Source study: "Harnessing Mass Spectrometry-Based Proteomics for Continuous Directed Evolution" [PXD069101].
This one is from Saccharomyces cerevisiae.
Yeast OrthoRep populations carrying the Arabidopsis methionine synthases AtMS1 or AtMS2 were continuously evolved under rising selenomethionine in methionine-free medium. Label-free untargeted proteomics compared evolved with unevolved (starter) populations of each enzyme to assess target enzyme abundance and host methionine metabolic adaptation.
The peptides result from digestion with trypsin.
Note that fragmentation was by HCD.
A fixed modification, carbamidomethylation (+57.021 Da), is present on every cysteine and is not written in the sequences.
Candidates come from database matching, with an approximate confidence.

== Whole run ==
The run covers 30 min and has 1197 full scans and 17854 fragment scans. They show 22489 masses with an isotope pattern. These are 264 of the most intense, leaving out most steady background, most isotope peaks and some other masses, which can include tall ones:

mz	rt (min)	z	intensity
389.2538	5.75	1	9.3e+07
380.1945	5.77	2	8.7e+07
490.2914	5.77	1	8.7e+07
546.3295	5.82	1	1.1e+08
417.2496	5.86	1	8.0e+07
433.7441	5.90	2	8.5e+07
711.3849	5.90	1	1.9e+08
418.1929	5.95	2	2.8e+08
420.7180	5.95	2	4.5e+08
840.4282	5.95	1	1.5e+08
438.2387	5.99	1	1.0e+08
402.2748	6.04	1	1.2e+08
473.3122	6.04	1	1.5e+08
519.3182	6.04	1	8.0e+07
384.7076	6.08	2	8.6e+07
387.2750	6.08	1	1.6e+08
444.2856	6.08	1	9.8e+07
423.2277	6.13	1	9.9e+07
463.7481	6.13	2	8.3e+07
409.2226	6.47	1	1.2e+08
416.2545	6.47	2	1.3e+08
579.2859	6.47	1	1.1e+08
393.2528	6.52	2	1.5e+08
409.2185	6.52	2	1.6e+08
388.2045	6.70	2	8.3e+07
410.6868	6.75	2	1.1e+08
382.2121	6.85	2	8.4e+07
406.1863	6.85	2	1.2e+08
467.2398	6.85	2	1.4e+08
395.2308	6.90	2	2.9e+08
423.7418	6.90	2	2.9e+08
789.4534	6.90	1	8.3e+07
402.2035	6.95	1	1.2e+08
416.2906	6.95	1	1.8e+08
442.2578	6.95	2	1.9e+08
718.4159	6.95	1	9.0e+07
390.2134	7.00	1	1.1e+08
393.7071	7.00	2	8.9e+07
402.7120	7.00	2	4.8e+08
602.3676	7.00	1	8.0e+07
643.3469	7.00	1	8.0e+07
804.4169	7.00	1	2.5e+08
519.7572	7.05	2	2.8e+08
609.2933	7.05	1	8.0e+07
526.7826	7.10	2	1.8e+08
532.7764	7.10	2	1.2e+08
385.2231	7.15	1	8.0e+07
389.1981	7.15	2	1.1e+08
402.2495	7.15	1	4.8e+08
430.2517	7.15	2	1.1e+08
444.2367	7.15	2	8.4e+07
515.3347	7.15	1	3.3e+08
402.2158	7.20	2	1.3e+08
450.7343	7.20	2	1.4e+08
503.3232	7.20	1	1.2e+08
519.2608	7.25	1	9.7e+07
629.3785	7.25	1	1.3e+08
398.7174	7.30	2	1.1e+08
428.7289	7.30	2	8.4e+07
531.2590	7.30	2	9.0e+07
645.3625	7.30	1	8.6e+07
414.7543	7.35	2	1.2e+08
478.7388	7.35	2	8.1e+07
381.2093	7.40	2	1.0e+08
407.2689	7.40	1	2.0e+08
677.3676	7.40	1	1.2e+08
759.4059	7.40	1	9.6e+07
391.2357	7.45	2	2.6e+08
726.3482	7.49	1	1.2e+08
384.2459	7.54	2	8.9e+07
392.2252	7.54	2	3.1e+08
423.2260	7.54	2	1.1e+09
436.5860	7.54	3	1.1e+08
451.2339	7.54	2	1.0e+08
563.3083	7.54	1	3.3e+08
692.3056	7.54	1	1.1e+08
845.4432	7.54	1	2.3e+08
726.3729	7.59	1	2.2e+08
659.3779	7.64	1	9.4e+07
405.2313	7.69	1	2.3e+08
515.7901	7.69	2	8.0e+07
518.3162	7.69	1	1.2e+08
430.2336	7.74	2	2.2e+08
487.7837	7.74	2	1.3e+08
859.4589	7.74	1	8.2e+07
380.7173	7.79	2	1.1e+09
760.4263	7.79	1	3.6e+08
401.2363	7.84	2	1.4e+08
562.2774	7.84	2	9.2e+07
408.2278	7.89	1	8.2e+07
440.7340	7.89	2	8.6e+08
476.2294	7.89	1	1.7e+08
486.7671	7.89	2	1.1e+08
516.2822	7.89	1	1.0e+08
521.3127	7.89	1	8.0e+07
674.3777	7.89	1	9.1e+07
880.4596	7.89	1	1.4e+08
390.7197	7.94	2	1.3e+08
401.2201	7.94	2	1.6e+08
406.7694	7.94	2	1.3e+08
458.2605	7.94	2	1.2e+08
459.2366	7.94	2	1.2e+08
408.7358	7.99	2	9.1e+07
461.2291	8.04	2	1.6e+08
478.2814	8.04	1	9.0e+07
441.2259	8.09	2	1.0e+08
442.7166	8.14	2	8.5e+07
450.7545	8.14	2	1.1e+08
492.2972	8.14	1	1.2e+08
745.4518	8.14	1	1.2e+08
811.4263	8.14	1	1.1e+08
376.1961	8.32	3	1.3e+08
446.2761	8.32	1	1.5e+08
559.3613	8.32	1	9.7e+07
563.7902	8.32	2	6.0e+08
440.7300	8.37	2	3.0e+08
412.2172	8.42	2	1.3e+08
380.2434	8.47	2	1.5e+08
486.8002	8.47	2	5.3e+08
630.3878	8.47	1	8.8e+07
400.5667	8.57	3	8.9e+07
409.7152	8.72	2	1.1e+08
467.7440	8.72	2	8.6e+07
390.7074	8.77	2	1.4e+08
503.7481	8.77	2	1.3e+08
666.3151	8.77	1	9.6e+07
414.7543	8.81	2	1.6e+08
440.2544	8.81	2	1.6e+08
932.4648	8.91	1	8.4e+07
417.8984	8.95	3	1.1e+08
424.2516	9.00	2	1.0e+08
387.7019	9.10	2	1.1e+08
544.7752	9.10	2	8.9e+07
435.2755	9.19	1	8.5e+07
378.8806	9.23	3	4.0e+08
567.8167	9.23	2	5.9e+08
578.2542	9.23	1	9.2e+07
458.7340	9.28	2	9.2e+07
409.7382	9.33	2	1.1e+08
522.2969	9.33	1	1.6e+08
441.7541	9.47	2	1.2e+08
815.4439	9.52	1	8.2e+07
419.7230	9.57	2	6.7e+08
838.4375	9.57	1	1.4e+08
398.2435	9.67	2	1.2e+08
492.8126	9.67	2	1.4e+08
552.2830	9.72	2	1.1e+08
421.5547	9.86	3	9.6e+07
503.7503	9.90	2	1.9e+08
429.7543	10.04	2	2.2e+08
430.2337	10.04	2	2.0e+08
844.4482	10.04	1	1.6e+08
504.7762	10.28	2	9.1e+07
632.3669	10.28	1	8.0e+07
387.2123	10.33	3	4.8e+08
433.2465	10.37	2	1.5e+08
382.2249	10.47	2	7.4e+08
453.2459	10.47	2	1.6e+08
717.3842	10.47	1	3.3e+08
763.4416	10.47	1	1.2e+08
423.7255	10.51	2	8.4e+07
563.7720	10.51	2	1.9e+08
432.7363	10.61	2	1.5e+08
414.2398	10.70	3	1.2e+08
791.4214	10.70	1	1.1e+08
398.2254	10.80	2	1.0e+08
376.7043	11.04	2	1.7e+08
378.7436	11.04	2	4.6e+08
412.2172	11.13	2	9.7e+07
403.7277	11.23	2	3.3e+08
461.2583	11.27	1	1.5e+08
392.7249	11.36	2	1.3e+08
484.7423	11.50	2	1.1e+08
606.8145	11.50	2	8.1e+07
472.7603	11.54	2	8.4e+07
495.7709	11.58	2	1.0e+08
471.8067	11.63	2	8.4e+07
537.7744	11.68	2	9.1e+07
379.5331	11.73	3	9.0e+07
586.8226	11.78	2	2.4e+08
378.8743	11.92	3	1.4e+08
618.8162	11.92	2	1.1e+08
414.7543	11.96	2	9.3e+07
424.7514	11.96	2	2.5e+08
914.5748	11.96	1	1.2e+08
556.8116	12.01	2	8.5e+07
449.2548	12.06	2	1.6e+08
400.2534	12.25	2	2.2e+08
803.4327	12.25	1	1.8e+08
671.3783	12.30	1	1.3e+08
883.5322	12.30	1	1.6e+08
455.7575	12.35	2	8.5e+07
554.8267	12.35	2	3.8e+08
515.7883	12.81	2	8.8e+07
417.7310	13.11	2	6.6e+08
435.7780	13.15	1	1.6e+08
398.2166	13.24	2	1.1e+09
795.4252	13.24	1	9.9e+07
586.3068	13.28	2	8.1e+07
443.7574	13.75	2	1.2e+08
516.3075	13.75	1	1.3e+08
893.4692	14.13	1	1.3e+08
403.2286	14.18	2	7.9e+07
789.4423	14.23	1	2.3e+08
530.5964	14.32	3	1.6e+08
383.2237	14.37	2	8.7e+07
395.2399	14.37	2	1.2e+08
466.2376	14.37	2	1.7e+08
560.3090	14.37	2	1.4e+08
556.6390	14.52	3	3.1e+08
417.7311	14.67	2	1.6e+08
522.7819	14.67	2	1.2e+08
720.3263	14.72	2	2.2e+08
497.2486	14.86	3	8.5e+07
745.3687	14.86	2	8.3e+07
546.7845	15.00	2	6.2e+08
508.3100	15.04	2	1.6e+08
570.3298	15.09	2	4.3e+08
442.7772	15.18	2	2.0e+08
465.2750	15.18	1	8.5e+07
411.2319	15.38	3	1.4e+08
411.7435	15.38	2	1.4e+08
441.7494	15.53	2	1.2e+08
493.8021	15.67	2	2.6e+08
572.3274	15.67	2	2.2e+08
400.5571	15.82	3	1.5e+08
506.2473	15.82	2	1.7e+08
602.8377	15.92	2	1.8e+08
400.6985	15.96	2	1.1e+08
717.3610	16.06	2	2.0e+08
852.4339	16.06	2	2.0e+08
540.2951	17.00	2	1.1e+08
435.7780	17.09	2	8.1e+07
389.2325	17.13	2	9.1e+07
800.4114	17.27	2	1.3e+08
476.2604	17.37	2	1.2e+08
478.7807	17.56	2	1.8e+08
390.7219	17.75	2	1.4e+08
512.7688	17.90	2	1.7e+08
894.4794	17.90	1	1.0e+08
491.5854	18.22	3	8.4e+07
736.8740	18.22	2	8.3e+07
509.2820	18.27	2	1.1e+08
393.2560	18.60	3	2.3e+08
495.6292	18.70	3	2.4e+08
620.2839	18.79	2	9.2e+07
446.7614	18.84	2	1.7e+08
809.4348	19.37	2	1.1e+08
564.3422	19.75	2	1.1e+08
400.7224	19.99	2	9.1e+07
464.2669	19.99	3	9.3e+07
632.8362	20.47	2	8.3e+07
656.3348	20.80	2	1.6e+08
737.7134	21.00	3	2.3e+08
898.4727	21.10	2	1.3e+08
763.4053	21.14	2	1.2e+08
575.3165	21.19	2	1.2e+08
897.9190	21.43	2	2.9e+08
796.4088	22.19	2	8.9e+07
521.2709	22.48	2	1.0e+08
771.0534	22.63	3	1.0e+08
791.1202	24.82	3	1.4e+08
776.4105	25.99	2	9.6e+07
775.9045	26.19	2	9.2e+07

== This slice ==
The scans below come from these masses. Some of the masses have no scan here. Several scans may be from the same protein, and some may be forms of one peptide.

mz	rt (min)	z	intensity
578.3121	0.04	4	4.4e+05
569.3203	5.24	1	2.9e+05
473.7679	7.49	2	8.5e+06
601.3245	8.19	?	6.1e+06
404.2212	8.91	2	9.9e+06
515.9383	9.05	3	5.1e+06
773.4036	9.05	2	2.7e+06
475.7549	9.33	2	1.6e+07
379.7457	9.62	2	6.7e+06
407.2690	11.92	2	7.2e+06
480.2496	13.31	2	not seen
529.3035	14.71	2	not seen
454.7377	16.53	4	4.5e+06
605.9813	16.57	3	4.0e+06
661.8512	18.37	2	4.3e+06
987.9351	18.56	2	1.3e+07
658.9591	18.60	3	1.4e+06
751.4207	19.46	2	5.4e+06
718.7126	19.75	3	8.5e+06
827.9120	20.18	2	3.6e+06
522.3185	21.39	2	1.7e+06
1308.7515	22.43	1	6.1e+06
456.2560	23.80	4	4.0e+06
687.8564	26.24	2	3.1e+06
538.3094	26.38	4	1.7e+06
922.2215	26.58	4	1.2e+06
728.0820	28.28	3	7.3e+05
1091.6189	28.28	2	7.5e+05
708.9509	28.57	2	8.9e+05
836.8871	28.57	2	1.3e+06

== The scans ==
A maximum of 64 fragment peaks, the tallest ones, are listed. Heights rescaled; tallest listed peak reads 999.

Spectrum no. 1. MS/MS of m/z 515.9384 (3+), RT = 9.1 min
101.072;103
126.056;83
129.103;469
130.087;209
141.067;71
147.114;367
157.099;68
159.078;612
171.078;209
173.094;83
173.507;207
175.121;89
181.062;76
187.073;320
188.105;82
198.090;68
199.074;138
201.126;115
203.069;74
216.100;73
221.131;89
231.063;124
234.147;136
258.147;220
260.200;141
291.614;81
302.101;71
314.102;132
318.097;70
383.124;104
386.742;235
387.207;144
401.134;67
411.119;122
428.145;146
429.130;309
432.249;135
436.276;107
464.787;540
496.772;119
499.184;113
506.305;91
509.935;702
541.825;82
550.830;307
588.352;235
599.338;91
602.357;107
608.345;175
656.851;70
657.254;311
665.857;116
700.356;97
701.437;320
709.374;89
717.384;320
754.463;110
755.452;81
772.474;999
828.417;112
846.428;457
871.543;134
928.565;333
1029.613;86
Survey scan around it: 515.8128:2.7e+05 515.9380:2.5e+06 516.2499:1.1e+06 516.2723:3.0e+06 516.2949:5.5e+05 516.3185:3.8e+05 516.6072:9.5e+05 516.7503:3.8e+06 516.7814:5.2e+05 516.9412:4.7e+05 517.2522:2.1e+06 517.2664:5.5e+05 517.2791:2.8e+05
Interpreted peaks:
- y1, 147.114
- y2, 234.147
- y4, 432.249
- y5, 588.352
- y6, 701.437
- y7, 772.474
- y7^2, 386.742
- y8, 871.543
- y8^2, 436.276
- y9, 928.565
- y9^2, 464.787
- y10, 1029.613
- y11^2, 550.830
- y12^2, 608.345
- y13^2, 665.857
- y14^2, 709.374
- b2, 216.100
- b14^2, 700.356
- y1-H2O, 129.103
- y1-NH3, 130.087
- y7-H2O, 754.463
- y7-NH3, 755.452
- y10-H2O^2, 506.305
- y11-H2O^2, 541.825
- y12-H2O^2, 599.338
- y13-H2O^2, 656.851
- b2-H2O, 198.090
- b2-NH3, 199.074
- b3-NH3, 314.102
- b4-H2O, 428.145
- b4-NH3, 429.130
- b5-H2O, 499.184
- b7-H2O, 657.254
- a1, 101.072
- a2, 188.105
- parent-H2O^3, 509.935
- internal-TG-H2O, 141.067
- internal-GV, 157.099
- internal-TG, 159.078
- internal-AT, 173.094
- internal-DA, 187.073
- internal-SD, 203.069
- internal-DD, 231.063
- internal-TGV, 258.147
- internal-DDA, 302.101
- internal-SDD, 318.097
Peptide call: QSDDATGVAIRPTSK
How sure: 0.99
Competing matches: n/a

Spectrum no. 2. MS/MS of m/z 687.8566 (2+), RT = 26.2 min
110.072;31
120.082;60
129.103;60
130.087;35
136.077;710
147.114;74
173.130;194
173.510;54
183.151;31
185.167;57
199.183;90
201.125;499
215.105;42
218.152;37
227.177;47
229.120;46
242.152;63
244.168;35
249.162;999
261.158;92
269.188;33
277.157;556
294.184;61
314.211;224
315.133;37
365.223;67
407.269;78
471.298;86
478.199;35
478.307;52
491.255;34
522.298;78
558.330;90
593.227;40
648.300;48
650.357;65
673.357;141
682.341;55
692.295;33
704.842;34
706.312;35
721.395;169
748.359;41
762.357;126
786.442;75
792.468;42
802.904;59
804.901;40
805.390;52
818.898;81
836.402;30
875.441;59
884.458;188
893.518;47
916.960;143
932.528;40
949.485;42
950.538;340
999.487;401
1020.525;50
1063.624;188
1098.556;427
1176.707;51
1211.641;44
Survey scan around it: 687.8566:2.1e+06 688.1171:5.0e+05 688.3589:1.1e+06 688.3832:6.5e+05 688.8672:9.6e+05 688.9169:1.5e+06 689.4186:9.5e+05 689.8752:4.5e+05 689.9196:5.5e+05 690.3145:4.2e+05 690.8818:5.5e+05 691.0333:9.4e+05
Interpreted peaks:
- y1, 147.114
- y2, 294.184
- y3, 407.269
- y4, 522.298
- y5, 650.357
- y6, 721.395
- y7, 884.458
- y8, 999.487
- y9, 1098.556
- y10, 1211.641
- b2, 277.157
- b4, 491.255
- y1-H2O, 129.103
- y1-NH3, 130.087
- a2, 249.162
- internal-DL-CO, 201.125
- internal-VD, 215.105
- internal-DL, 229.120
- internal-AQD, 315.133
- internal-DYAQ, 478.199
- imm. F, 120.082
- imm. Y, 136.077
Peptide call: YLVDYAQDLFK
How sure: 0.99
Competing matches: n/a

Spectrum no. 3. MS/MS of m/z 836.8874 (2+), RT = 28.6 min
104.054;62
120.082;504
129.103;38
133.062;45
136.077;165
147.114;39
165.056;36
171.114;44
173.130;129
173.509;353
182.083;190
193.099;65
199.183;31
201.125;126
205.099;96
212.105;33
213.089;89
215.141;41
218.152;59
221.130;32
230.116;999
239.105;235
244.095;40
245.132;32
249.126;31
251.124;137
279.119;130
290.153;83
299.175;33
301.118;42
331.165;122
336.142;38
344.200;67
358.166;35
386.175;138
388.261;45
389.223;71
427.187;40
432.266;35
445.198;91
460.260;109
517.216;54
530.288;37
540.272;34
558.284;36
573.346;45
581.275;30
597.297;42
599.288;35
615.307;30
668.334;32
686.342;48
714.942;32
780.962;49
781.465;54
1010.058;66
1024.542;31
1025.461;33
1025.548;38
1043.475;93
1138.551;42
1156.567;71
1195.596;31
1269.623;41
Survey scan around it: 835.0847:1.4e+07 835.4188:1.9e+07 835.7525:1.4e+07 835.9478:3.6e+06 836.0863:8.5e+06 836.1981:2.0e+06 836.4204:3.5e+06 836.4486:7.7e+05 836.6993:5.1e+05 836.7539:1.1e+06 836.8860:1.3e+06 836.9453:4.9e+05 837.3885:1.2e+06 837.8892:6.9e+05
Interpreted peaks:
- y1, 182.083
- y2, 239.105
- y3, 386.175
- y4, 517.216
- b2, 201.125
- b4, 445.198
- b5, 558.284
- b6, 615.307
- b7, 686.342
- b11, 1043.475
- b12, 1156.567
- b4-H2O, 427.187
- b5-H2O, 540.272
- b6-H2O, 597.297
- b7-H2O, 668.334
- b11-H2O, 1025.461
- b12-H2O, 1138.551
- a2, 173.130
- a5, 530.288
- internal-AGD, 244.095
- internal-QGI, 299.175
- internal-GDQ, 301.118
- internal-MFG, 336.142
- internal-LED, 358.166
- imm. M, 104.054
- imm. F, 120.082
- imm. Y, 136.077
Peptide call: SLEDLGAGDQGIMFGY
How sure: 0.99
Competing matches: n/a

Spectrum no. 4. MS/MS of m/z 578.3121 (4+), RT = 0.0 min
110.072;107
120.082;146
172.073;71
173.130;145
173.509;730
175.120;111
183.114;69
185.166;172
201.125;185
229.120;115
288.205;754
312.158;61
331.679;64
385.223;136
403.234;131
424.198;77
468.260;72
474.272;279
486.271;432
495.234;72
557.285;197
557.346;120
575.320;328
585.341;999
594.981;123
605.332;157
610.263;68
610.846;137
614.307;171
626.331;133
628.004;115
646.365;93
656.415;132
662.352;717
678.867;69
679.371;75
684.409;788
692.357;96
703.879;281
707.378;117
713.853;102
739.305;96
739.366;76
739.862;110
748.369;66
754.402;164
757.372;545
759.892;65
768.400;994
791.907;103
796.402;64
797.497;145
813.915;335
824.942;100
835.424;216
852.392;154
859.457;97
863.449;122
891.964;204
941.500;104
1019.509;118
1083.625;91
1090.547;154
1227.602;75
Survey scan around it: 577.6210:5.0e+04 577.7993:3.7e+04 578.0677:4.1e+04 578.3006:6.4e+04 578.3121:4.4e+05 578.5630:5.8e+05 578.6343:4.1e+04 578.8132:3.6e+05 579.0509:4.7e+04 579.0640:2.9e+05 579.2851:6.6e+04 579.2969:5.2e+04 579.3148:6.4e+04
Interpreted peaks:
- y1, 175.120
- y2, 288.205
- y3, 403.234
- y4, 474.272
- y5, 575.320
- y6, 662.352
- y6^2, 331.679
- y9, 1019.509
- y10, 1090.547
- y11, 1227.602
- y11^2, 614.307
- y13^2, 713.853
- y14^2, 757.372
- y15^2, 813.915
- y16^2, 863.449
- b3, 385.223
- b4, 486.271
- b5, 585.341
- b6, 684.409
- b7, 797.497
- b10, 1083.625
- b11^2, 610.846
- b12^2, 646.365
- b13^2, 703.879
- b14^2, 768.400
- b15^2, 824.942
- y14-H2O^2, 748.369
- b4-H2O, 468.260
- b14-NH3^2, 759.892
- b16-H2O^2, 859.457
- a5, 557.346
- a6, 656.415
- internal-TV-CO, 173.130
- internal-TV-H2O, 183.114
- internal-TV, 201.125
- internal-ID, 229.120
- internal-SAQH, 424.198
- imm. H, 110.072
Peptide call: RIDTVVISAQHADEISTADLR
How sure: 0.99
Competing matches: n/a

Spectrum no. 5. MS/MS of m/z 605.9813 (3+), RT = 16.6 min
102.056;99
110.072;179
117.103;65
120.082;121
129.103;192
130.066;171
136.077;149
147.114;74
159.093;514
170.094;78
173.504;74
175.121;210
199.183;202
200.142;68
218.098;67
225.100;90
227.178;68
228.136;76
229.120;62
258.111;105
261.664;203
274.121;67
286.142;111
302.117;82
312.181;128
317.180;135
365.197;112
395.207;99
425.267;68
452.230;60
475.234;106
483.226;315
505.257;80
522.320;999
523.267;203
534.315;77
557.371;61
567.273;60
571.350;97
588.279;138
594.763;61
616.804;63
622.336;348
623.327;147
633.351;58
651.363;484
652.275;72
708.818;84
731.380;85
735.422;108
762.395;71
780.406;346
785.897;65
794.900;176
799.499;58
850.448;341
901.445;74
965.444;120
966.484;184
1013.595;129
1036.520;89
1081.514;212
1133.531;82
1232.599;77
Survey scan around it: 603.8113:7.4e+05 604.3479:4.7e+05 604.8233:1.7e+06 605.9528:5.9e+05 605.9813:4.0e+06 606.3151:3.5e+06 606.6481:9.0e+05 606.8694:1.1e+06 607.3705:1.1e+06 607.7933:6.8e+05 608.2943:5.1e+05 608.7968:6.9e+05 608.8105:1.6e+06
Interpreted peaks:
- y1, 175.121
- y2, 312.181
- y3, 425.267
- y4, 522.320
- y4^2, 261.664
- y5, 651.363
- y6, 780.406
- y7, 966.484
- y8, 1081.514
- y13^2, 794.900
- b2, 228.136
- b3, 365.197
- b4, 452.230
- b5, 523.267
- b6, 622.336
- b7, 735.422
- b8, 850.448
- y5-H2O, 633.351
- y5-H2O^2, 317.180
- y6-H2O, 762.395
- y7-NH3^2, 475.234
- y13-H2O^2, 785.897
- b5-H2O, 505.257
- a2, 200.142
- internal-HS, 225.100
- internal-ID, 229.120
- internal-DW-CO, 274.121
- internal-DW, 302.117
- internal-HSAV, 395.207
- imm. E, 102.056
- imm. H, 110.072
- imm. W, 159.093
Peptide call: VQHSAVIDWEEPIHR
How sure: 0.99
Competing matches: n/a

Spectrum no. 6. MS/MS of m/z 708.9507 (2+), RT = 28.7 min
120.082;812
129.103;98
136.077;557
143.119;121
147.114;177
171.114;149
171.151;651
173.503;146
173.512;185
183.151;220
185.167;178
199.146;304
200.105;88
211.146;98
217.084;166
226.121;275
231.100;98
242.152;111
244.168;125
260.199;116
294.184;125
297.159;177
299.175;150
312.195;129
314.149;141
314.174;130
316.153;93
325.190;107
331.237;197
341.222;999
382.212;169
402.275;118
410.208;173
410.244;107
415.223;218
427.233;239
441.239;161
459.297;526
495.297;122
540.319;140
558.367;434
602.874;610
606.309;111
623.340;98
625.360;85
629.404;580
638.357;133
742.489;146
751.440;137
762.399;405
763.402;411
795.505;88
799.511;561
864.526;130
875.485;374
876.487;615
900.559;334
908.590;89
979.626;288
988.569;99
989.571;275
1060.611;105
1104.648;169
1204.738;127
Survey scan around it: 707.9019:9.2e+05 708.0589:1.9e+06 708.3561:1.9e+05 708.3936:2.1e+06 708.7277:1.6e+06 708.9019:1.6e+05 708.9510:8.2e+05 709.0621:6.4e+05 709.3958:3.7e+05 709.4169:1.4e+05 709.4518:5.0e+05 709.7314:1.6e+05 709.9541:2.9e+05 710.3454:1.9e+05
Interpreted peaks:
- y1, 147.114
- y2, 244.168
- y3, 341.222
- y7, 795.505
- y8, 908.590
- y9, 979.626
- y11, 1204.738
- y11^2, 602.874
- y1-H2O, 129.103
- a2, 185.167
Peptide call: LVPQAILDLIPPK
How sure: 0.99
Competing matches: n/a

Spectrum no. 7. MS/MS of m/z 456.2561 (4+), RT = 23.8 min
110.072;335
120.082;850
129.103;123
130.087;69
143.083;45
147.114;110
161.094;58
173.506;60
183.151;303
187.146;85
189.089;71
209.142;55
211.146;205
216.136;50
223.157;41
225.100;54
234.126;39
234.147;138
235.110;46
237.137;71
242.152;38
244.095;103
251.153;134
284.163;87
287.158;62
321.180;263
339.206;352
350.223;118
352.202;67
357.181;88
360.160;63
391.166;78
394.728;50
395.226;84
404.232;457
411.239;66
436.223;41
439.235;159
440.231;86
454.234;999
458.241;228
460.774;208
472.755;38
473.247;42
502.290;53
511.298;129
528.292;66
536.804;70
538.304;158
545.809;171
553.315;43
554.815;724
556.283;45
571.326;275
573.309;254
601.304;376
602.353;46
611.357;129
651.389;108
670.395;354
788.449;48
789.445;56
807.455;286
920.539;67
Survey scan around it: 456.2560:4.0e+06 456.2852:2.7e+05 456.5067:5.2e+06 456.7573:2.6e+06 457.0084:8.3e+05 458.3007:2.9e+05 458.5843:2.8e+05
Interpreted peaks:
- y1, 147.114
- y2, 234.147
- y3, 321.180
- y3^2, 161.094
- y4, 458.241
- y5, 571.326
- y6, 670.395
- y7, 807.455
- y7^2, 404.232
- y8, 920.539
- y8^2, 460.774
- y9^2, 511.298
- y10^2, 554.815
- y11^2, 611.357
- b2, 211.146
- b3, 339.206
- b4, 454.234
- b5, 601.304
- y1-H2O, 129.103
- y1-NH3, 130.087
- y2-H2O, 216.136
- y4-H2O, 440.231
- y5-H2O, 553.315
- y7-H2O, 789.445
- y7-H2O^2, 395.226
- y9-H2O^2, 502.290
- y10-H2O^2, 545.809
- y11-H2O^2, 602.353
- b4-H2O, 436.223
- a2, 183.151
- a5, 573.309
- internal-ST, 189.089
- internal-HV-CO, 209.142
- internal-LH-CO, 223.157
- internal-HS, 225.100
- internal-HV, 237.137
- internal-LQ, 242.152
- internal-QD, 244.095
- internal-LH, 251.153
- internal-LHV, 350.223
- internal-TLH, 352.202
- internal-LQD, 357.181
- internal-QDF, 391.166
- internal-STLH, 439.235
- imm. H, 110.072
- imm. F, 120.082
Peptide call: PLQDFLSTLHVIHSSK
How sure: 0.99
Competing matches: n/a

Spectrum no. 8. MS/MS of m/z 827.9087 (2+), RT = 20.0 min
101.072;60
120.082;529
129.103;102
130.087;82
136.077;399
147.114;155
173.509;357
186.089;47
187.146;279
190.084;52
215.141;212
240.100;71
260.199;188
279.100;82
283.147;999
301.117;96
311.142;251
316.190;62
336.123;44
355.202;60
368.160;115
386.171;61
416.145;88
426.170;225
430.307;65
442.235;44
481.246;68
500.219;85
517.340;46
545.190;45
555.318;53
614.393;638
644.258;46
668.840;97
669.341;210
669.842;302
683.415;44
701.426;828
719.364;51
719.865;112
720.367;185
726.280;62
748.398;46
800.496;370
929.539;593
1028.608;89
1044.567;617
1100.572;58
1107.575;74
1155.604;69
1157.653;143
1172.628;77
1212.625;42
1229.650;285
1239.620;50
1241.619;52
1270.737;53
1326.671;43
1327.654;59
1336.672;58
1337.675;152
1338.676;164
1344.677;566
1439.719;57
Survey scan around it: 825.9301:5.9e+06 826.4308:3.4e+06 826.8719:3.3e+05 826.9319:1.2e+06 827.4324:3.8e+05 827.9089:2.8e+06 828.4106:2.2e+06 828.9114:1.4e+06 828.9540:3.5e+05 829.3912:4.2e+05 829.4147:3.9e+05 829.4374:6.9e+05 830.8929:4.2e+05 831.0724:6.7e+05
Interpreted peaks:
- y1, 147.114
- y2, 260.199
- y4, 430.307
- y5, 517.340
- y6, 614.393
- y7, 701.426
- y8, 800.496
- y9, 929.539
- y10, 1044.567
- y11, 1172.628
- y12, 1229.650
- y13, 1344.677
- b2, 311.142
- b3, 426.170
- b6, 726.280
- y1-H2O, 129.103
- y1-NH3, 130.087
- y7-H2O, 683.415
- y11-NH3, 1155.604
- y12-NH3, 1212.625
- y13-H2O, 1326.671
- y13-NH3, 1327.654
- a2, 283.147
- internal-GQ, 186.089
- internal-YD, 279.100
- internal-DGQ, 301.117
- internal-YDG, 336.123
- internal-PSGL, 355.202
- internal-DGQD, 416.145
- imm. Q, 101.072
- imm. F, 120.082
- imm. Y, 136.077
Peptide call: FYDGQDEVSPSGLLK
How sure: 0.99
Competing matches: n/a

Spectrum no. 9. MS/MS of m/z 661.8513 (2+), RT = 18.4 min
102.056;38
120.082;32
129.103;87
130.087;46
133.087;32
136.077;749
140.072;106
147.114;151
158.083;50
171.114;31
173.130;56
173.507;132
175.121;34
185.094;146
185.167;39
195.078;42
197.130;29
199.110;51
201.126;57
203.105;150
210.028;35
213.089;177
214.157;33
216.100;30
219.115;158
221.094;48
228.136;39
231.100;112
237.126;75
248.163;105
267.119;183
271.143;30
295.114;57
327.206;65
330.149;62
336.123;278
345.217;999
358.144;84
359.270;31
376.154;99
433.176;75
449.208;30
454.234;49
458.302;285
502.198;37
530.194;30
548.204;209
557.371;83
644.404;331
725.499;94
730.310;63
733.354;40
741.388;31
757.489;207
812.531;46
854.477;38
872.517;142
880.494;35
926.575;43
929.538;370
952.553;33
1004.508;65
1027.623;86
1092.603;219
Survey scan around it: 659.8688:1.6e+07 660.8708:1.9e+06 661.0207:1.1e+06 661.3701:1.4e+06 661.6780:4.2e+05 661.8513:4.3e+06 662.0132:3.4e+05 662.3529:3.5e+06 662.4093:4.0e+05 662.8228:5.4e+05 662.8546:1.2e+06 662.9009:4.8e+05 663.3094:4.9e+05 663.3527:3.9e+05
Interpreted peaks:
- y1, 147.114
- y2, 248.163
- y3, 345.217
- y4, 458.302
- y5, 557.371
- y6, 644.404
- y7, 757.489
- y8, 872.517
- y9, 929.538
- y10, 1092.603
- b2, 231.100
- y1-H2O, 129.103
- y1-NH3, 130.087
- y3-H2O, 327.206
- b2-H2O, 213.089
- b3-H2O, 376.154
- b4-H2O, 433.176
- b5-H2O, 548.204
- a1, 102.056
- a2, 203.105
- internal-PT-CO, 171.114
- internal-LS-CO, 173.130
- internal-PT, 199.110
- internal-LS, 201.126
- internal-YG, 221.094
- internal-YGD, 336.123
- internal-YGDL, 449.208
- imm. Y, 136.077
Peptide call: ETYGDLSVLPTK
How sure: 0.99
Competing matches: n/a

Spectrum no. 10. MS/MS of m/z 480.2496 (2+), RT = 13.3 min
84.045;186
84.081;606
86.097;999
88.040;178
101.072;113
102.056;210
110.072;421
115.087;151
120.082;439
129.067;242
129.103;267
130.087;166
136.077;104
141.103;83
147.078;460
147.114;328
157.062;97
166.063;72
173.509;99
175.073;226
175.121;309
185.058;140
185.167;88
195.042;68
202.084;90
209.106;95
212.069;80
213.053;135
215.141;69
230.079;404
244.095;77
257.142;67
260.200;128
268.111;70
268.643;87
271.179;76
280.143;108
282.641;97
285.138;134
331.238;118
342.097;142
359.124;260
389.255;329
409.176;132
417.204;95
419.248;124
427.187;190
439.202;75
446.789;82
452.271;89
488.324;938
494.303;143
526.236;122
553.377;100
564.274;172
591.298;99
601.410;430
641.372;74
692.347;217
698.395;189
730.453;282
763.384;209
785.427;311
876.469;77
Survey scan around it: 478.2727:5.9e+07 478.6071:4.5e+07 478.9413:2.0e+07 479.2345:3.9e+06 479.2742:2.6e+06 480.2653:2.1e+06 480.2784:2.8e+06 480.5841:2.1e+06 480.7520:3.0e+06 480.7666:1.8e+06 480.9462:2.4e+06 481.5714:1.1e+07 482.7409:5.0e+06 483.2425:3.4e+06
Interpreted peaks:
- y1, 147.114
- y2, 260.200
- y3, 331.238
- y4, 494.303
- y5, 641.372
- y6, 698.395
- y7, 785.427
- b2, 175.073
- y1-H2O, 129.103
- y1-NH3, 130.087
- b2-H2O, 157.062
- b3-H2O, 244.095
- a2, 147.078
- internal-GFYA, 439.202
- imm. K-NH3, 84.081
- imm. L/I, 86.097
- imm. F, 120.082
- imm. Y, 136.077
Peptide call: SSSGFYAIK
How sure: 0.99
Competing matches: n/a
Further peaks fit a co-eluting peptide: DNEIVTIR, charge 2, m/z 480.27; its peaks: y1 175.121, b2 230.079, b3 359.124, y3 389.255, y4 488.324, y5 601.410, y6 730.453

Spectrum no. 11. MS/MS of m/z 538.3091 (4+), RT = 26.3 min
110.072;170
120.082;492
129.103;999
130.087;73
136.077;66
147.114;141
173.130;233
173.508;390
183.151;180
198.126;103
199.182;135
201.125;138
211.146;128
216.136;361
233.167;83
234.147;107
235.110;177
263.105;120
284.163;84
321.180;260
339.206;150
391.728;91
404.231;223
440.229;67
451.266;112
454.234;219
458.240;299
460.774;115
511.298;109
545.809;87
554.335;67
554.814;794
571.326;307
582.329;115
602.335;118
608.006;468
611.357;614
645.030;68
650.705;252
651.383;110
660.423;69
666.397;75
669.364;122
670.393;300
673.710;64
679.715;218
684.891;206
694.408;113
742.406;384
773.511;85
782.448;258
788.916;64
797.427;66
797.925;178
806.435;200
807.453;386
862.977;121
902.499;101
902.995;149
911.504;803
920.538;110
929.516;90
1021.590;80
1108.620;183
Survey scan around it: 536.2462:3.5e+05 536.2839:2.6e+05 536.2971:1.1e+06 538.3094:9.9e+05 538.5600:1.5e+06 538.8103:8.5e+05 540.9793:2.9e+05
Against scan 7, the neutral mass is about 328.21 Da heavier. The peaks in common include that scan's y6, y7, y7^2, y8, y8^2, y9^2, y10^2 and y11^2. Shifted by that mass: that scan's b4 to 782.448 (b7 here), b5 to 929.516 (b8 here).
Interpreted peaks:
- y1, 147.114
- y2, 234.147
- y3, 321.180
- y4, 458.240
- y5, 571.326
- y6, 670.393
- y7, 807.453
- y7^2, 404.231
- y8, 920.538
- y8^2, 460.774
- y9, 1021.590
- y9^2, 511.298
- y10, 1108.620
- y10^2, 554.814
- y11^2, 611.357
- y12^2, 684.891
- y13^2, 742.406
- y14^2, 806.435
- y15^2, 862.977
- y16^2, 911.504
- y16^3, 608.006
- y17^3, 650.705
- y18^3, 679.715
- b2, 201.125
- b7, 782.448
- b7^2, 391.728
- b8, 929.516
- y1-H2O, 129.103
- y1-NH3, 130.087
- y2-H2O, 216.136
- y4-H2O, 440.229
- y10-H2O^2, 545.809
- y14-H2O^2, 797.427
- y14-NH3^2, 797.925
- y16-H2O^2, 902.499
- y16-NH3^2, 902.995
- a2, 173.130
- internal-PL-CO, 183.151
- internal-PL, 211.146
- internal-DF-CO, 235.110
- internal-DF, 263.105
- internal-PLQ, 339.206
- internal-PLQD, 454.234
- imm. H, 110.072
- imm. F, 120.082
Peptide call: LSKPLQDFLSTLHVIHSSK
How sure: 0.99
Competing matches: n/a

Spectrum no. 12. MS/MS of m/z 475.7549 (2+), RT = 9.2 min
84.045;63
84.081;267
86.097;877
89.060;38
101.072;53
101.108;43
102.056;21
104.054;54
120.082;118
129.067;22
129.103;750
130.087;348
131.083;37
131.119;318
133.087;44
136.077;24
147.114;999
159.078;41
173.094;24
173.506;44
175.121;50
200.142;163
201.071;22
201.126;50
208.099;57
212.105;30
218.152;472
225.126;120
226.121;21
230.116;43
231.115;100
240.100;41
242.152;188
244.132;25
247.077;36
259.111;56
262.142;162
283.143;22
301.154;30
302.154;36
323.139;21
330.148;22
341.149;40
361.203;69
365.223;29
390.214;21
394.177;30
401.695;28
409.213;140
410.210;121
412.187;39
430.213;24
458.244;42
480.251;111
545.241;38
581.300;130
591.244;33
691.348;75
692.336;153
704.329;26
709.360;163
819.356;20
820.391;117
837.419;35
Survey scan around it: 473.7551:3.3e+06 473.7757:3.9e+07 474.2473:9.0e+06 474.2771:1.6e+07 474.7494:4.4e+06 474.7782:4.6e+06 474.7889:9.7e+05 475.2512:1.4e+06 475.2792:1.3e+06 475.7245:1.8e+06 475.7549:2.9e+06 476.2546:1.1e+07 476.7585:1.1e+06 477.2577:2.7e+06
Interpreted peaks:
- y1, 147.114
- y2, 262.142
- y3, 409.213
- y4, 480.251
- y5, 581.300
- y6, 709.360
- y7, 837.419
- b2, 242.152
- y1-H2O, 129.103
- y1-NH3, 130.087
- y2-H2O, 244.132
- y6-H2O, 691.348
- y6-NH3, 692.336
- y7-NH3, 820.391
- y7-H2O^2, 410.210
- b2-NH3, 225.126
- internal-TA, 173.094
- internal-QT-H2O, 212.105
- internal-QT, 230.116
- internal-QTA-H2O, 283.143
- internal-QTA, 301.154
- imm. Q-NH3, 84.045
- imm. K-NH3, 84.081
- imm. L/I, 86.097
- imm. Q, 101.072
- imm. K, 101.108
- imm. F, 120.082
Peptide call: LQQTAFDK
How sure: 0.99
Competing matches: n/a

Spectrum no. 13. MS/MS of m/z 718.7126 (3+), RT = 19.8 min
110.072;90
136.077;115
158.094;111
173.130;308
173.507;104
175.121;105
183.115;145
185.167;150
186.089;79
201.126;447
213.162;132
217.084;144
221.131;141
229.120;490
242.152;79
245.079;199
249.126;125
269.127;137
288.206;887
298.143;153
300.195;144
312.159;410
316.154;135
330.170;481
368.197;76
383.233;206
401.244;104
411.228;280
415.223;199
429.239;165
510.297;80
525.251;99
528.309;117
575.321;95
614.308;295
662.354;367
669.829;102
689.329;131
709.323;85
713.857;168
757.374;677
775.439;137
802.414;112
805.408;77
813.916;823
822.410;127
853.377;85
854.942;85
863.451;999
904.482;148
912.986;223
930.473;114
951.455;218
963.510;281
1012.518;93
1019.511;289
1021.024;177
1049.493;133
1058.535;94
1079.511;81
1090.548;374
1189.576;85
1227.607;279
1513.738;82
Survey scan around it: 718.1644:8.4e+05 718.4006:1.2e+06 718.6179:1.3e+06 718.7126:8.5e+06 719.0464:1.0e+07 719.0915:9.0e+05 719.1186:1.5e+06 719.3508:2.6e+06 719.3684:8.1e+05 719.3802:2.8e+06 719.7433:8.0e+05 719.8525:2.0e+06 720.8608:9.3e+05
Compared with scan 4, this peptide measures about 156.10 Da lighter. Shared peaks include scan 4's y9, y10, y11, y11^2, y13^2, y14^2, y15^2 and y16^2. Moved by the same mass: scan 4's b3 to 229.120 (b2 here), b4 to 330.170 (b3 here), b5 to 429.239 (b4 here), b6 to 528.309 (b5 here).
Interpreted peaks:
- y1, 175.121
- y2, 288.206
- y5, 575.321
- y6, 662.354
- y7, 775.439
- y8, 904.482
- y9, 1019.511
- y10, 1090.548
- y11, 1227.607
- y11^2, 614.308
- y13^2, 713.857
- y14, 1513.738
- y14^2, 757.374
- y15^2, 813.916
- y16^2, 863.451
- y17^2, 912.986
- y18^2, 963.510
- y19^2, 1021.024
- b2, 229.120
- b3, 330.170
- b4, 429.239
- b5, 528.309
- y1-NH3, 158.094
- y12-NH3^2, 669.829
- y15-NH3^2, 805.408
- y16-NH3^2, 854.942
- y19-NH3^2, 1012.518
- b3-H2O, 312.159
- b4-H2O, 411.228
- b5-H2O, 510.297
- a2, 201.126
- a4, 401.244
- internal-VI-CO, 185.167
- internal-VI, 213.162
- internal-DT, 217.084
- internal-DE, 245.079
- internal-DTV-H2O, 298.143
- internal-TVV, 300.195
- internal-DTV, 316.154
- internal-DTVV, 415.223
- imm. H, 110.072
Peptide call: IDTVVISAQHADEISTADLR
How sure: 0.99
Competing matches: n/a
Further peaks fit a co-eluting peptide: TFMQQLQEAGER, charge 2, m/z 719.35; its peaks: b2 249.126, y6 689.329, y7 802.414, y8 930.473, y9 1058.535, y10 1189.576

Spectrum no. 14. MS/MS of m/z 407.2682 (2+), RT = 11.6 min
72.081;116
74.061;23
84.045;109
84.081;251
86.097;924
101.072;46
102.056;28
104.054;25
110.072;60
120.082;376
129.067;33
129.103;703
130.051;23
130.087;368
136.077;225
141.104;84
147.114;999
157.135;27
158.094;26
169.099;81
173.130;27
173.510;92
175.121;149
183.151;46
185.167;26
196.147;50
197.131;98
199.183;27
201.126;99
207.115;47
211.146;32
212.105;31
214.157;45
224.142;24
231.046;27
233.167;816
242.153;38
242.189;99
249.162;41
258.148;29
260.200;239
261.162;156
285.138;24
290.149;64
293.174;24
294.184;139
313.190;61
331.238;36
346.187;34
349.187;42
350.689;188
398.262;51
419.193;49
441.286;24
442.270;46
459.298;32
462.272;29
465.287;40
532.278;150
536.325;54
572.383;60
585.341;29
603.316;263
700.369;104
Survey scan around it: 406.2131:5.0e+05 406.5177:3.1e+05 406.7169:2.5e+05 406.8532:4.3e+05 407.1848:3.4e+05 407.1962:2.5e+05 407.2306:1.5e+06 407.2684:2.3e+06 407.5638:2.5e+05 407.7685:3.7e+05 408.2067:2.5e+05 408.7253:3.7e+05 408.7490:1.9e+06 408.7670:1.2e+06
Interpreted peaks:
- y1, 147.114
- y2, 260.200
- y3, 331.238
- y4, 459.298
- y5, 572.383
- b2, 242.153
- y1-H2O, 129.103
- y1-NH3, 130.087
- y2-H2O, 242.189
- y4-H2O, 441.286
- y4-NH3, 442.270
- b2-H2O, 224.142
- b4-H2O, 465.287
- b5-H2O, 536.325
- a1, 101.072
- a2, 214.157
- parent-H2O^2, 398.262
- internal-IQA, 313.190
- imm. Q-NH3, 84.045
- imm. K-NH3, 84.081
- imm. L/I, 86.097
Peptide call: QIIQAIK
How sure: 0.99
Competing matches: n/a

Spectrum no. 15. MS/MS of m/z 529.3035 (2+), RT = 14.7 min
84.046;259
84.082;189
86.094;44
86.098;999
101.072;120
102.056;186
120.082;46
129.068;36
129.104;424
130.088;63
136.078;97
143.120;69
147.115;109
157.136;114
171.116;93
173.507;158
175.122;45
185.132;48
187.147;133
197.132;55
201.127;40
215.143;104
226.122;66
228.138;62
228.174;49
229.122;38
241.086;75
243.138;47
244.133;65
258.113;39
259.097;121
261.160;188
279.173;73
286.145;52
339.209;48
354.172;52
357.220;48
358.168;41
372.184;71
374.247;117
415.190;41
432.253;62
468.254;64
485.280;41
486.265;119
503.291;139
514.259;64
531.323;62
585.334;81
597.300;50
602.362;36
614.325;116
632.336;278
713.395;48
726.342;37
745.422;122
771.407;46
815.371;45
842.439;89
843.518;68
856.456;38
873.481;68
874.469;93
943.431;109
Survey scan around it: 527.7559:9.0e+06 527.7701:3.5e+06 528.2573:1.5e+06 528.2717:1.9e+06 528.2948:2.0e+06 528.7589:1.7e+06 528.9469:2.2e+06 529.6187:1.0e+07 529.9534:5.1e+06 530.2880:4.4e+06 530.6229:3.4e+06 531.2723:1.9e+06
Interpreted peaks:
- y1, 147.115
- y5, 503.291
- y9, 873.481
- b2, 185.132
- y1-NH3, 130.088
- y2-NH3, 201.127
- y5-H2O, 485.280
- y5-NH3, 486.265
- y5-H2O^2, 243.138
- y9-NH3, 856.456
- a2, 157.136
- a3, 228.174
- imm. E-H2O, 84.046
- imm. K-NH3, 84.082
- imm. L/I, 86.098
- imm. E, 102.056
Peptide call: AIADLAVGEAK
How sure: 0.45
Competing matches: LAQLEKAER (0.25)

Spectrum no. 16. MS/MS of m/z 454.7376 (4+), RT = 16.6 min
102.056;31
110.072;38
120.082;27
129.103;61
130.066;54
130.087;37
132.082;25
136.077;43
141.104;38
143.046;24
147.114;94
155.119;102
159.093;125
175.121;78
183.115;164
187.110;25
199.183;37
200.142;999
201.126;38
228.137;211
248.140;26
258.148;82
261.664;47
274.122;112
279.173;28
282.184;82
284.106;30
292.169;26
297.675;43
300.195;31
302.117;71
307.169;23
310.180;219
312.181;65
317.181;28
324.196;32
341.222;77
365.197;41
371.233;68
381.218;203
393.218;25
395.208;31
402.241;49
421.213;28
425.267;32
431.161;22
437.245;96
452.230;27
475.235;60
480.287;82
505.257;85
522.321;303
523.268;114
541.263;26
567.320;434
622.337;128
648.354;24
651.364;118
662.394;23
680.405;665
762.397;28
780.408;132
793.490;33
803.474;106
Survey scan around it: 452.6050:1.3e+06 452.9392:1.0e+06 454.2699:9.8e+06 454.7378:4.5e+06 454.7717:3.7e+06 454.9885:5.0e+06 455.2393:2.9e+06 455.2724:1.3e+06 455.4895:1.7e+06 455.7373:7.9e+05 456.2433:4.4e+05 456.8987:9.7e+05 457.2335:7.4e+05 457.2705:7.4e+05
Same neutral mass as scan 5, in a different charge state and at about the same time. The peaks in common include scan 5's b6, y1, y2, y3, y4, y4^2, y5 and y6.
Interpreted peaks:
- y1, 175.121
- y2, 312.181
- y3, 425.267
- y4, 522.321
- y4^2, 261.664
- y5, 651.364
- y6, 780.408
- y8^2, 541.263
- b2, 228.137
- b3, 365.197
- b4, 452.230
- b5, 523.268
- b6, 622.337
- y5-H2O^2, 317.181
- y6-H2O, 762.397
- y7-NH3^2, 475.235
- b5-H2O, 505.257
- a2, 200.142
- internal-SAV, 258.148
- internal-DW-CO, 274.122
- internal-DW, 302.117
- internal-SAVI, 371.233
- internal-HSAV, 395.208
- internal-DWE, 431.161
- imm. E, 102.056
- imm. H, 110.072
- imm. W, 159.093
Peptide call: VQHSAVIDWEEPIHR
How sure: 0.99
Competing matches: n/a

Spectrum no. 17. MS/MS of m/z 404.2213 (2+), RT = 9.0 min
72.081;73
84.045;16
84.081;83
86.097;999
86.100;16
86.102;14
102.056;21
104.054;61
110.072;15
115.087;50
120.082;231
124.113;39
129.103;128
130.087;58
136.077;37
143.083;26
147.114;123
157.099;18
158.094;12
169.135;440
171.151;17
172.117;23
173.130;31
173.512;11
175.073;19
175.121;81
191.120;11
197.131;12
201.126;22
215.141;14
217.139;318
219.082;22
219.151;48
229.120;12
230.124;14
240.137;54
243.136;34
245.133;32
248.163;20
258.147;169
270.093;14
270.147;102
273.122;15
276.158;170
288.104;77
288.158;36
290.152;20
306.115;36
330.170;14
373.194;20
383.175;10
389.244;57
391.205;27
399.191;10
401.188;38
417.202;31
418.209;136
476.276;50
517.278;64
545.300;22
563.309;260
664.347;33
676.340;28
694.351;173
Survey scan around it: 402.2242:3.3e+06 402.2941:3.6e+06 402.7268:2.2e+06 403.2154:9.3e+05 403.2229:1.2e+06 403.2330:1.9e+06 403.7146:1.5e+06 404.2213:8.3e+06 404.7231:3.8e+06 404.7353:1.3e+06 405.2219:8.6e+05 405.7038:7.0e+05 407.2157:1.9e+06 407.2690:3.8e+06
Interpreted peaks:
- y1, 147.114
- y2, 276.158
- y3, 389.244
- y4, 476.276
- y5, 563.309
- y6, 694.351
- b2, 245.133
- y1-H2O, 129.103
- y1-NH3, 130.087
- y2-H2O, 258.147
- y5-H2O, 545.300
- y6-H2O, 676.340
- b4-H2O, 401.188
- a2, 217.139
- internal-SI-CO, 173.130
- internal-SS, 175.073
- internal-SI, 201.126
- internal-IE-CO, 215.141
- internal-MS, 219.082
- internal-IE, 243.136
- internal-SSI-H2O, 270.147
- internal-MSS-H2O, 288.104
- internal-SSI, 288.158
- internal-MSS, 306.115
- internal-SIE, 330.170
- internal-SSIE, 417.202
- imm. E-H2O, 84.045
- imm. K-NH3, 84.081
- imm. L/I, 86.097
- imm. E, 102.056
- imm. M, 104.054
Peptide call: IMSSIEK
How sure: 0.99
Competing matches: n/a

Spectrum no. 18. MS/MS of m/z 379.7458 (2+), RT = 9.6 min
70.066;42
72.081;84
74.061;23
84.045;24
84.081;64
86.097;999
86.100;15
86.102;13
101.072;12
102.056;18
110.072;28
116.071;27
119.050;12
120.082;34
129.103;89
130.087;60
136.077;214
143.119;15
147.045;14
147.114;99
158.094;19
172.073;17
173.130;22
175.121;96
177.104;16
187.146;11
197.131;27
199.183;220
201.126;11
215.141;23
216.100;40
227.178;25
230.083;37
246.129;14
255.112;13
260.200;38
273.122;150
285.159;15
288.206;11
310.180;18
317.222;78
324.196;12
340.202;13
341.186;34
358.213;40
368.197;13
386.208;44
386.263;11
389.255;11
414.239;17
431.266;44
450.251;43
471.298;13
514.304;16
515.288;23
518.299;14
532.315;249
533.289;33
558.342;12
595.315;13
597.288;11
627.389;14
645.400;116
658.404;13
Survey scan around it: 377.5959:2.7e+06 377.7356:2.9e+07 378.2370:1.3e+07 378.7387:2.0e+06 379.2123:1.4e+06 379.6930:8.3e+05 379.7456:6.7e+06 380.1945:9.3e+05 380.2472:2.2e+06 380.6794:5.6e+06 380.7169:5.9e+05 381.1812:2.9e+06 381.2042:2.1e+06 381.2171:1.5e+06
Interpreted peaks:
- y1, 147.114
- y2, 260.200
- y3, 317.222
- y4, 431.266
- y5, 532.315
- y6, 645.400
- b2, 227.178
- y1-H2O, 129.103
- y1-NH3, 130.087
- y4-NH3, 414.239
- y5-H2O, 514.304
- y5-NH3, 515.288
- y6-H2O, 627.389
- a2, 199.183
- internal-NG, 172.073
- internal-IT-CO, 187.146
- internal-IT-H2O, 197.131
- internal-IT, 215.141
- internal-TN, 216.100
- internal-TNG-H2O, 255.112
- internal-TNG, 273.122
- internal-NGL, 285.159
- internal-ITNG, 386.208
- imm. T, 74.061
- imm. K-NH3, 84.081
- imm. L/I, 86.097
Peptide call: IITNGLK
How sure: 0.99
Competing matches: n/a

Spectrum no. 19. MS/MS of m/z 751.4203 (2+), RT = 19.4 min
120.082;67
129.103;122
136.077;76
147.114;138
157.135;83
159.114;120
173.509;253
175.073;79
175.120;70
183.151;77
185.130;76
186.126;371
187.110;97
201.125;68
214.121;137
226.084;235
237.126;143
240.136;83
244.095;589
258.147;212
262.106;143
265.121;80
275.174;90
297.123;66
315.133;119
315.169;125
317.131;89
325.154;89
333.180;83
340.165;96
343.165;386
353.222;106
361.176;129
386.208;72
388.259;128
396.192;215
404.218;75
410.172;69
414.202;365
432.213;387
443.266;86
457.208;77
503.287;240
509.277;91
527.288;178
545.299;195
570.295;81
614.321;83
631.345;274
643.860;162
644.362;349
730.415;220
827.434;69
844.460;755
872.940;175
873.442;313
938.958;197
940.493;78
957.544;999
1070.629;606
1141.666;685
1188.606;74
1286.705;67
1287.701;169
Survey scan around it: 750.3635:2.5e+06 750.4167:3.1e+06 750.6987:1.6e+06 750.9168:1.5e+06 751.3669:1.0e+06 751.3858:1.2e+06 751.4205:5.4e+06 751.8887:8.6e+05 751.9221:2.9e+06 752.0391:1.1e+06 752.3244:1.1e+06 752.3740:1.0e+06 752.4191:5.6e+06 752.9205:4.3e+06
Interpreted peaks:
- y1, 147.114
- y2, 275.174
- y3, 388.259
- y4, 503.287
- y5, 631.345
- y6, 730.415
- y7, 844.460
- y8, 957.544
- y9, 1070.629
- y10, 1141.666
- b2, 175.073
- b3, 262.106
- b4, 361.176
- b5, 432.213
- b6, 545.299
- y1-H2O, 129.103
- y2-NH3, 258.147
- y5-NH3, 614.321
- y7-NH3, 827.434
- b3-H2O, 244.095
- b4-H2O, 343.165
- b5-H2O, 414.202
- b6-H2O, 527.288
- a4, 333.180
- a5, 404.218
- internal-AI-CO, 157.135
- internal-SV-CO, 159.114
- internal-AI, 185.130
- internal-NV-CO, 186.126
- internal-SV, 187.110
- internal-NV, 214.121
- internal-NVQD, 457.208
Peptide call: SSSVAIINVQDLQK
How sure: 0.99
Competing matches: n/a

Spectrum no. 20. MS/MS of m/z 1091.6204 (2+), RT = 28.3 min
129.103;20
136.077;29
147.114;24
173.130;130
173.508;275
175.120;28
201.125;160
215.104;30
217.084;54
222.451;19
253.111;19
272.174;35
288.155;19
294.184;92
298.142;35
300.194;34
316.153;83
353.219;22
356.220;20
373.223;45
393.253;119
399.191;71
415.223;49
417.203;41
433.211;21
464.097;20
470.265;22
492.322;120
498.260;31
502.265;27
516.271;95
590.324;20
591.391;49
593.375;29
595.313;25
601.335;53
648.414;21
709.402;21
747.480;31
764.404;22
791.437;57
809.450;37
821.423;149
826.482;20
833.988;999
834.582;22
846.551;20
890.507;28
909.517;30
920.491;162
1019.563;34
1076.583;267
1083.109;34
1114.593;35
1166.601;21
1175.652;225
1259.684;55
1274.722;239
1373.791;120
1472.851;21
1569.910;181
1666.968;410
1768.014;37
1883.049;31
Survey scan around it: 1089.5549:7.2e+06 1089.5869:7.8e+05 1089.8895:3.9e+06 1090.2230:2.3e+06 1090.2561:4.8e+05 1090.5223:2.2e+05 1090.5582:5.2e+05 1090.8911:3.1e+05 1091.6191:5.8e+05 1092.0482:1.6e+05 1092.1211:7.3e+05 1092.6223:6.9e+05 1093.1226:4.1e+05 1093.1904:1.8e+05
Interpreted peaks:
- y1, 175.120
- y2, 272.174
- y3, 373.223
- y4, 502.265
- y5, 601.335
- y6, 764.404
- y7, 821.423
- y8, 920.491
- y9, 1019.563
- y10, 1076.583
- y11, 1175.652
- y12, 1274.722
- y13, 1373.791
- y14, 1472.851
- y15, 1569.910
- y16, 1666.968
- y16^2, 833.988
- y17, 1768.014
- y18, 1883.049
- b2, 201.125
- b3, 300.194
- b4, 415.223
- b5, 516.271
- b8, 809.450
- b5-H2O, 498.260
- b6-H2O, 595.313
- b8-H2O, 791.437
- b9-H2O, 890.507
- a2, 173.130
- parent-NH3^2, 1083.109
- internal-VD, 215.104
- internal-DT, 217.084
- internal-PPV, 294.184
- internal-VDT-H2O, 298.142
- internal-VDT, 316.153
- internal-PPVV, 393.253
- internal-PPVVV, 492.322
- internal-PPVVVV, 591.391
- imm. Y, 136.077
Peptide call: TVVDTPPVVVVGVVGYVETPR
How sure: 0.99
Competing matches: n/a

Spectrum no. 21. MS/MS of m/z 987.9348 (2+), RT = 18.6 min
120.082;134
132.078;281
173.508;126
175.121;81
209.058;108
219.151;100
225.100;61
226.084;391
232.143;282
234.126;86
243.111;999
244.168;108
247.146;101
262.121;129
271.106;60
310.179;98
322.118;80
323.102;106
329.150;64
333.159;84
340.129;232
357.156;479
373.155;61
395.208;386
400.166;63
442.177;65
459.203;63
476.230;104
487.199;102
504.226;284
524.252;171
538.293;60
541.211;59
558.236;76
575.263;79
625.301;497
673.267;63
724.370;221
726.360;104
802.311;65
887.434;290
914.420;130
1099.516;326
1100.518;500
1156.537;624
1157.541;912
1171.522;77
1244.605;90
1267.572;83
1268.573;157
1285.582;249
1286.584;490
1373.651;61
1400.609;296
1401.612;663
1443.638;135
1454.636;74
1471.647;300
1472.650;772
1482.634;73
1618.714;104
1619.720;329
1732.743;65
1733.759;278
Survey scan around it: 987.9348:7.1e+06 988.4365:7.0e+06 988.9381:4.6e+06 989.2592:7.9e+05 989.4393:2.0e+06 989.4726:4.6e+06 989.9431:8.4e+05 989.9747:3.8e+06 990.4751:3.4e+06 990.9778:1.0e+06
Interpreted peaks:
- y1, 175.121
- y2, 232.143
- y3, 395.208
- y4, 524.252
- y5, 625.301
- y6, 724.370
- y7, 887.434
- y9, 1099.516
- y10, 1156.537
- y11, 1285.582
- y12, 1400.609
- y13, 1471.647
- y14, 1618.714
- b2, 243.111
- b3, 357.156
- b4, 504.226
- b5, 575.263
- y11-H2O, 1267.572
- b2-H2O, 225.100
- b2-NH3, 226.084
- b3-NH3, 340.129
- b4-NH3, 487.199
- b5-NH3, 558.236
- b6-NH3, 673.267
- b7-NH3, 802.311
- a4, 476.230
- internal-NF-CO, 234.126
- internal-NF, 262.121
- internal-NFA, 333.159
- imm. F, 120.082
Peptide call: NQNFADEGPDYVTEYGR
How sure: 0.99
Competing matches: n/a

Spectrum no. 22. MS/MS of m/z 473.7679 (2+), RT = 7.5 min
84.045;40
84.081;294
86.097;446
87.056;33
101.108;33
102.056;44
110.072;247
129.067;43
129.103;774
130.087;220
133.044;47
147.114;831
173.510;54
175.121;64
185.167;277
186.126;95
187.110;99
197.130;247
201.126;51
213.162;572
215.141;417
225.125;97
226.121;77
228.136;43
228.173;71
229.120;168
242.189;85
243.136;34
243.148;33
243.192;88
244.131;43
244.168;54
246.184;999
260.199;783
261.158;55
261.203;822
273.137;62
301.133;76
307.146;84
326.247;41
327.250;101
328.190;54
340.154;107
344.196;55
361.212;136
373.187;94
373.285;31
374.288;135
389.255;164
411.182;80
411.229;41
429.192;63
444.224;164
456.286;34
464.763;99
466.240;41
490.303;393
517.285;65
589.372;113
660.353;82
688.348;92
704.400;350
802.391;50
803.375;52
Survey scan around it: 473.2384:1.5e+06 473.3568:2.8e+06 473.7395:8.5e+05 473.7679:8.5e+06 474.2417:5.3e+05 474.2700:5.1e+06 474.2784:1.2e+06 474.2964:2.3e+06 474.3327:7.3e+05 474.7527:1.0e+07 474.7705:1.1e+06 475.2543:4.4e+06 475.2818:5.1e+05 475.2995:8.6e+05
Interpreted peaks:
- y1, 147.114
- y4, 389.255
- y5, 490.303
- y6, 589.372
- y7, 704.400
- b2, 243.136
- y1-H2O, 129.103
- y1-NH3, 130.087
- b2-H2O, 225.125
- b3-H2O, 340.154
- a1, 102.056
- a2, 215.141
- parent-H2O^2, 464.763
- internal-GGK, 243.148
- internal-IDV, 328.190
- internal-TGGK, 344.196
- imm. E-H2O, 84.045
- imm. K-NH3, 84.081
- imm. L/I, 86.097
- imm. K, 101.108
Peptide call: EIDVTGGKK
How sure: 0.99
Competing matches: n/a
Further peaks fit a co-eluting peptide: RTDAPFNK, charge 2, m/z 474.75; its peaks: y2 261.158, b3 373.187, b4 444.224, b6 688.348, b7 802.391

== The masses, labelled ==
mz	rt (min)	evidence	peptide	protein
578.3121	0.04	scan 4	RIDTVVISAQHADEISTADLR	SAM2
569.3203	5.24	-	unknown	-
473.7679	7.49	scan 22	EIDVTGGKK	RPS7B
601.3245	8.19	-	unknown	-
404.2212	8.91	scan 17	IMSSIEK	NDE1
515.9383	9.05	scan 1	QSDDATGVAIRPTSK	CWP1
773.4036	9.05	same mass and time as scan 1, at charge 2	QSDDATGVAIRPTSK	CWP1
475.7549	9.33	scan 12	LQQTAFDK	TMA19
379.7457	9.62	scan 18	IITNGLK	JLP1
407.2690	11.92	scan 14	QIIQAIK	OST3
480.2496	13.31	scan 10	SSSGFYAIK	CWP1
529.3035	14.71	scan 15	AIADLAVGEAK (only a guess)	NDE1, if the peptide is right
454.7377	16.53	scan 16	VQHSAVIDWEEPIHR	JLP1
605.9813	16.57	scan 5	VQHSAVIDWEEPIHR	JLP1
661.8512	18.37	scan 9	ETYGDLSVLPTK	PYC2
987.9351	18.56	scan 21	NQNFADEGPDYVTEYGR	JLP1
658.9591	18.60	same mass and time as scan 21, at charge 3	NQNFADEGPDYVTEYGR	JLP1
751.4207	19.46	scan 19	SSSVAIINVQDLQK	ARG5,6
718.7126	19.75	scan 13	IDTVVISAQHADEISTADLR	SAM2
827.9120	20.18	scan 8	FYDGQDEVSPSGLLK	JLP1
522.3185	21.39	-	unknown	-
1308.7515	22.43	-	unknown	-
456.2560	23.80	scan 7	PLQDFLSTLHVIHSSK	JLP1
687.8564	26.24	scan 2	YLVDYAQDLFK	NDE1
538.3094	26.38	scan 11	LSKPLQDFLSTLHVIHSSK	JLP1
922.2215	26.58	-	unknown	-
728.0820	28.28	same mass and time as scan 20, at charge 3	TVVDTPPVVVVGVVGYVETPR	RPL3
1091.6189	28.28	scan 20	TVVDTPPVVVVGVVGYVETPR	RPL3
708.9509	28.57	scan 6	LVPQAILDLIPPK	MET1
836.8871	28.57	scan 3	SLEDLGAGDQGIMFGY	SAM2

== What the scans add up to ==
- Scans 1 and 10: 2 peptides of Cell wall protein CWP1 (CWP1, P28319). These scans cover residues 106-114 and 125-139 of its 239 residues.
- Scans 2 and 17: 2 peptides of External NADH-ubiquinone oxidoreductase 1, mitochondrial (NDE1, P40215). These scans cover residues 254-260 and 330-340 of its 560 residues. Scan 15 may belong here too.
- Scans 3, 4 and 13: 3 peptides of S-adenosylmethionine synthase 2 (SAM2, P19358). These scans cover residues 115-130 and 188-208 of its 384 residues.
- Scans 5, 7, 8, 11, 16, 18 and 21: 6 peptides of Alpha-ketoglutarate-dependent sulfonate dioxygenase (JLP1, Q12358). These scans cover residues 21-27, 44-58, 156-172, 257-275 and 365-379 of its 412 residues.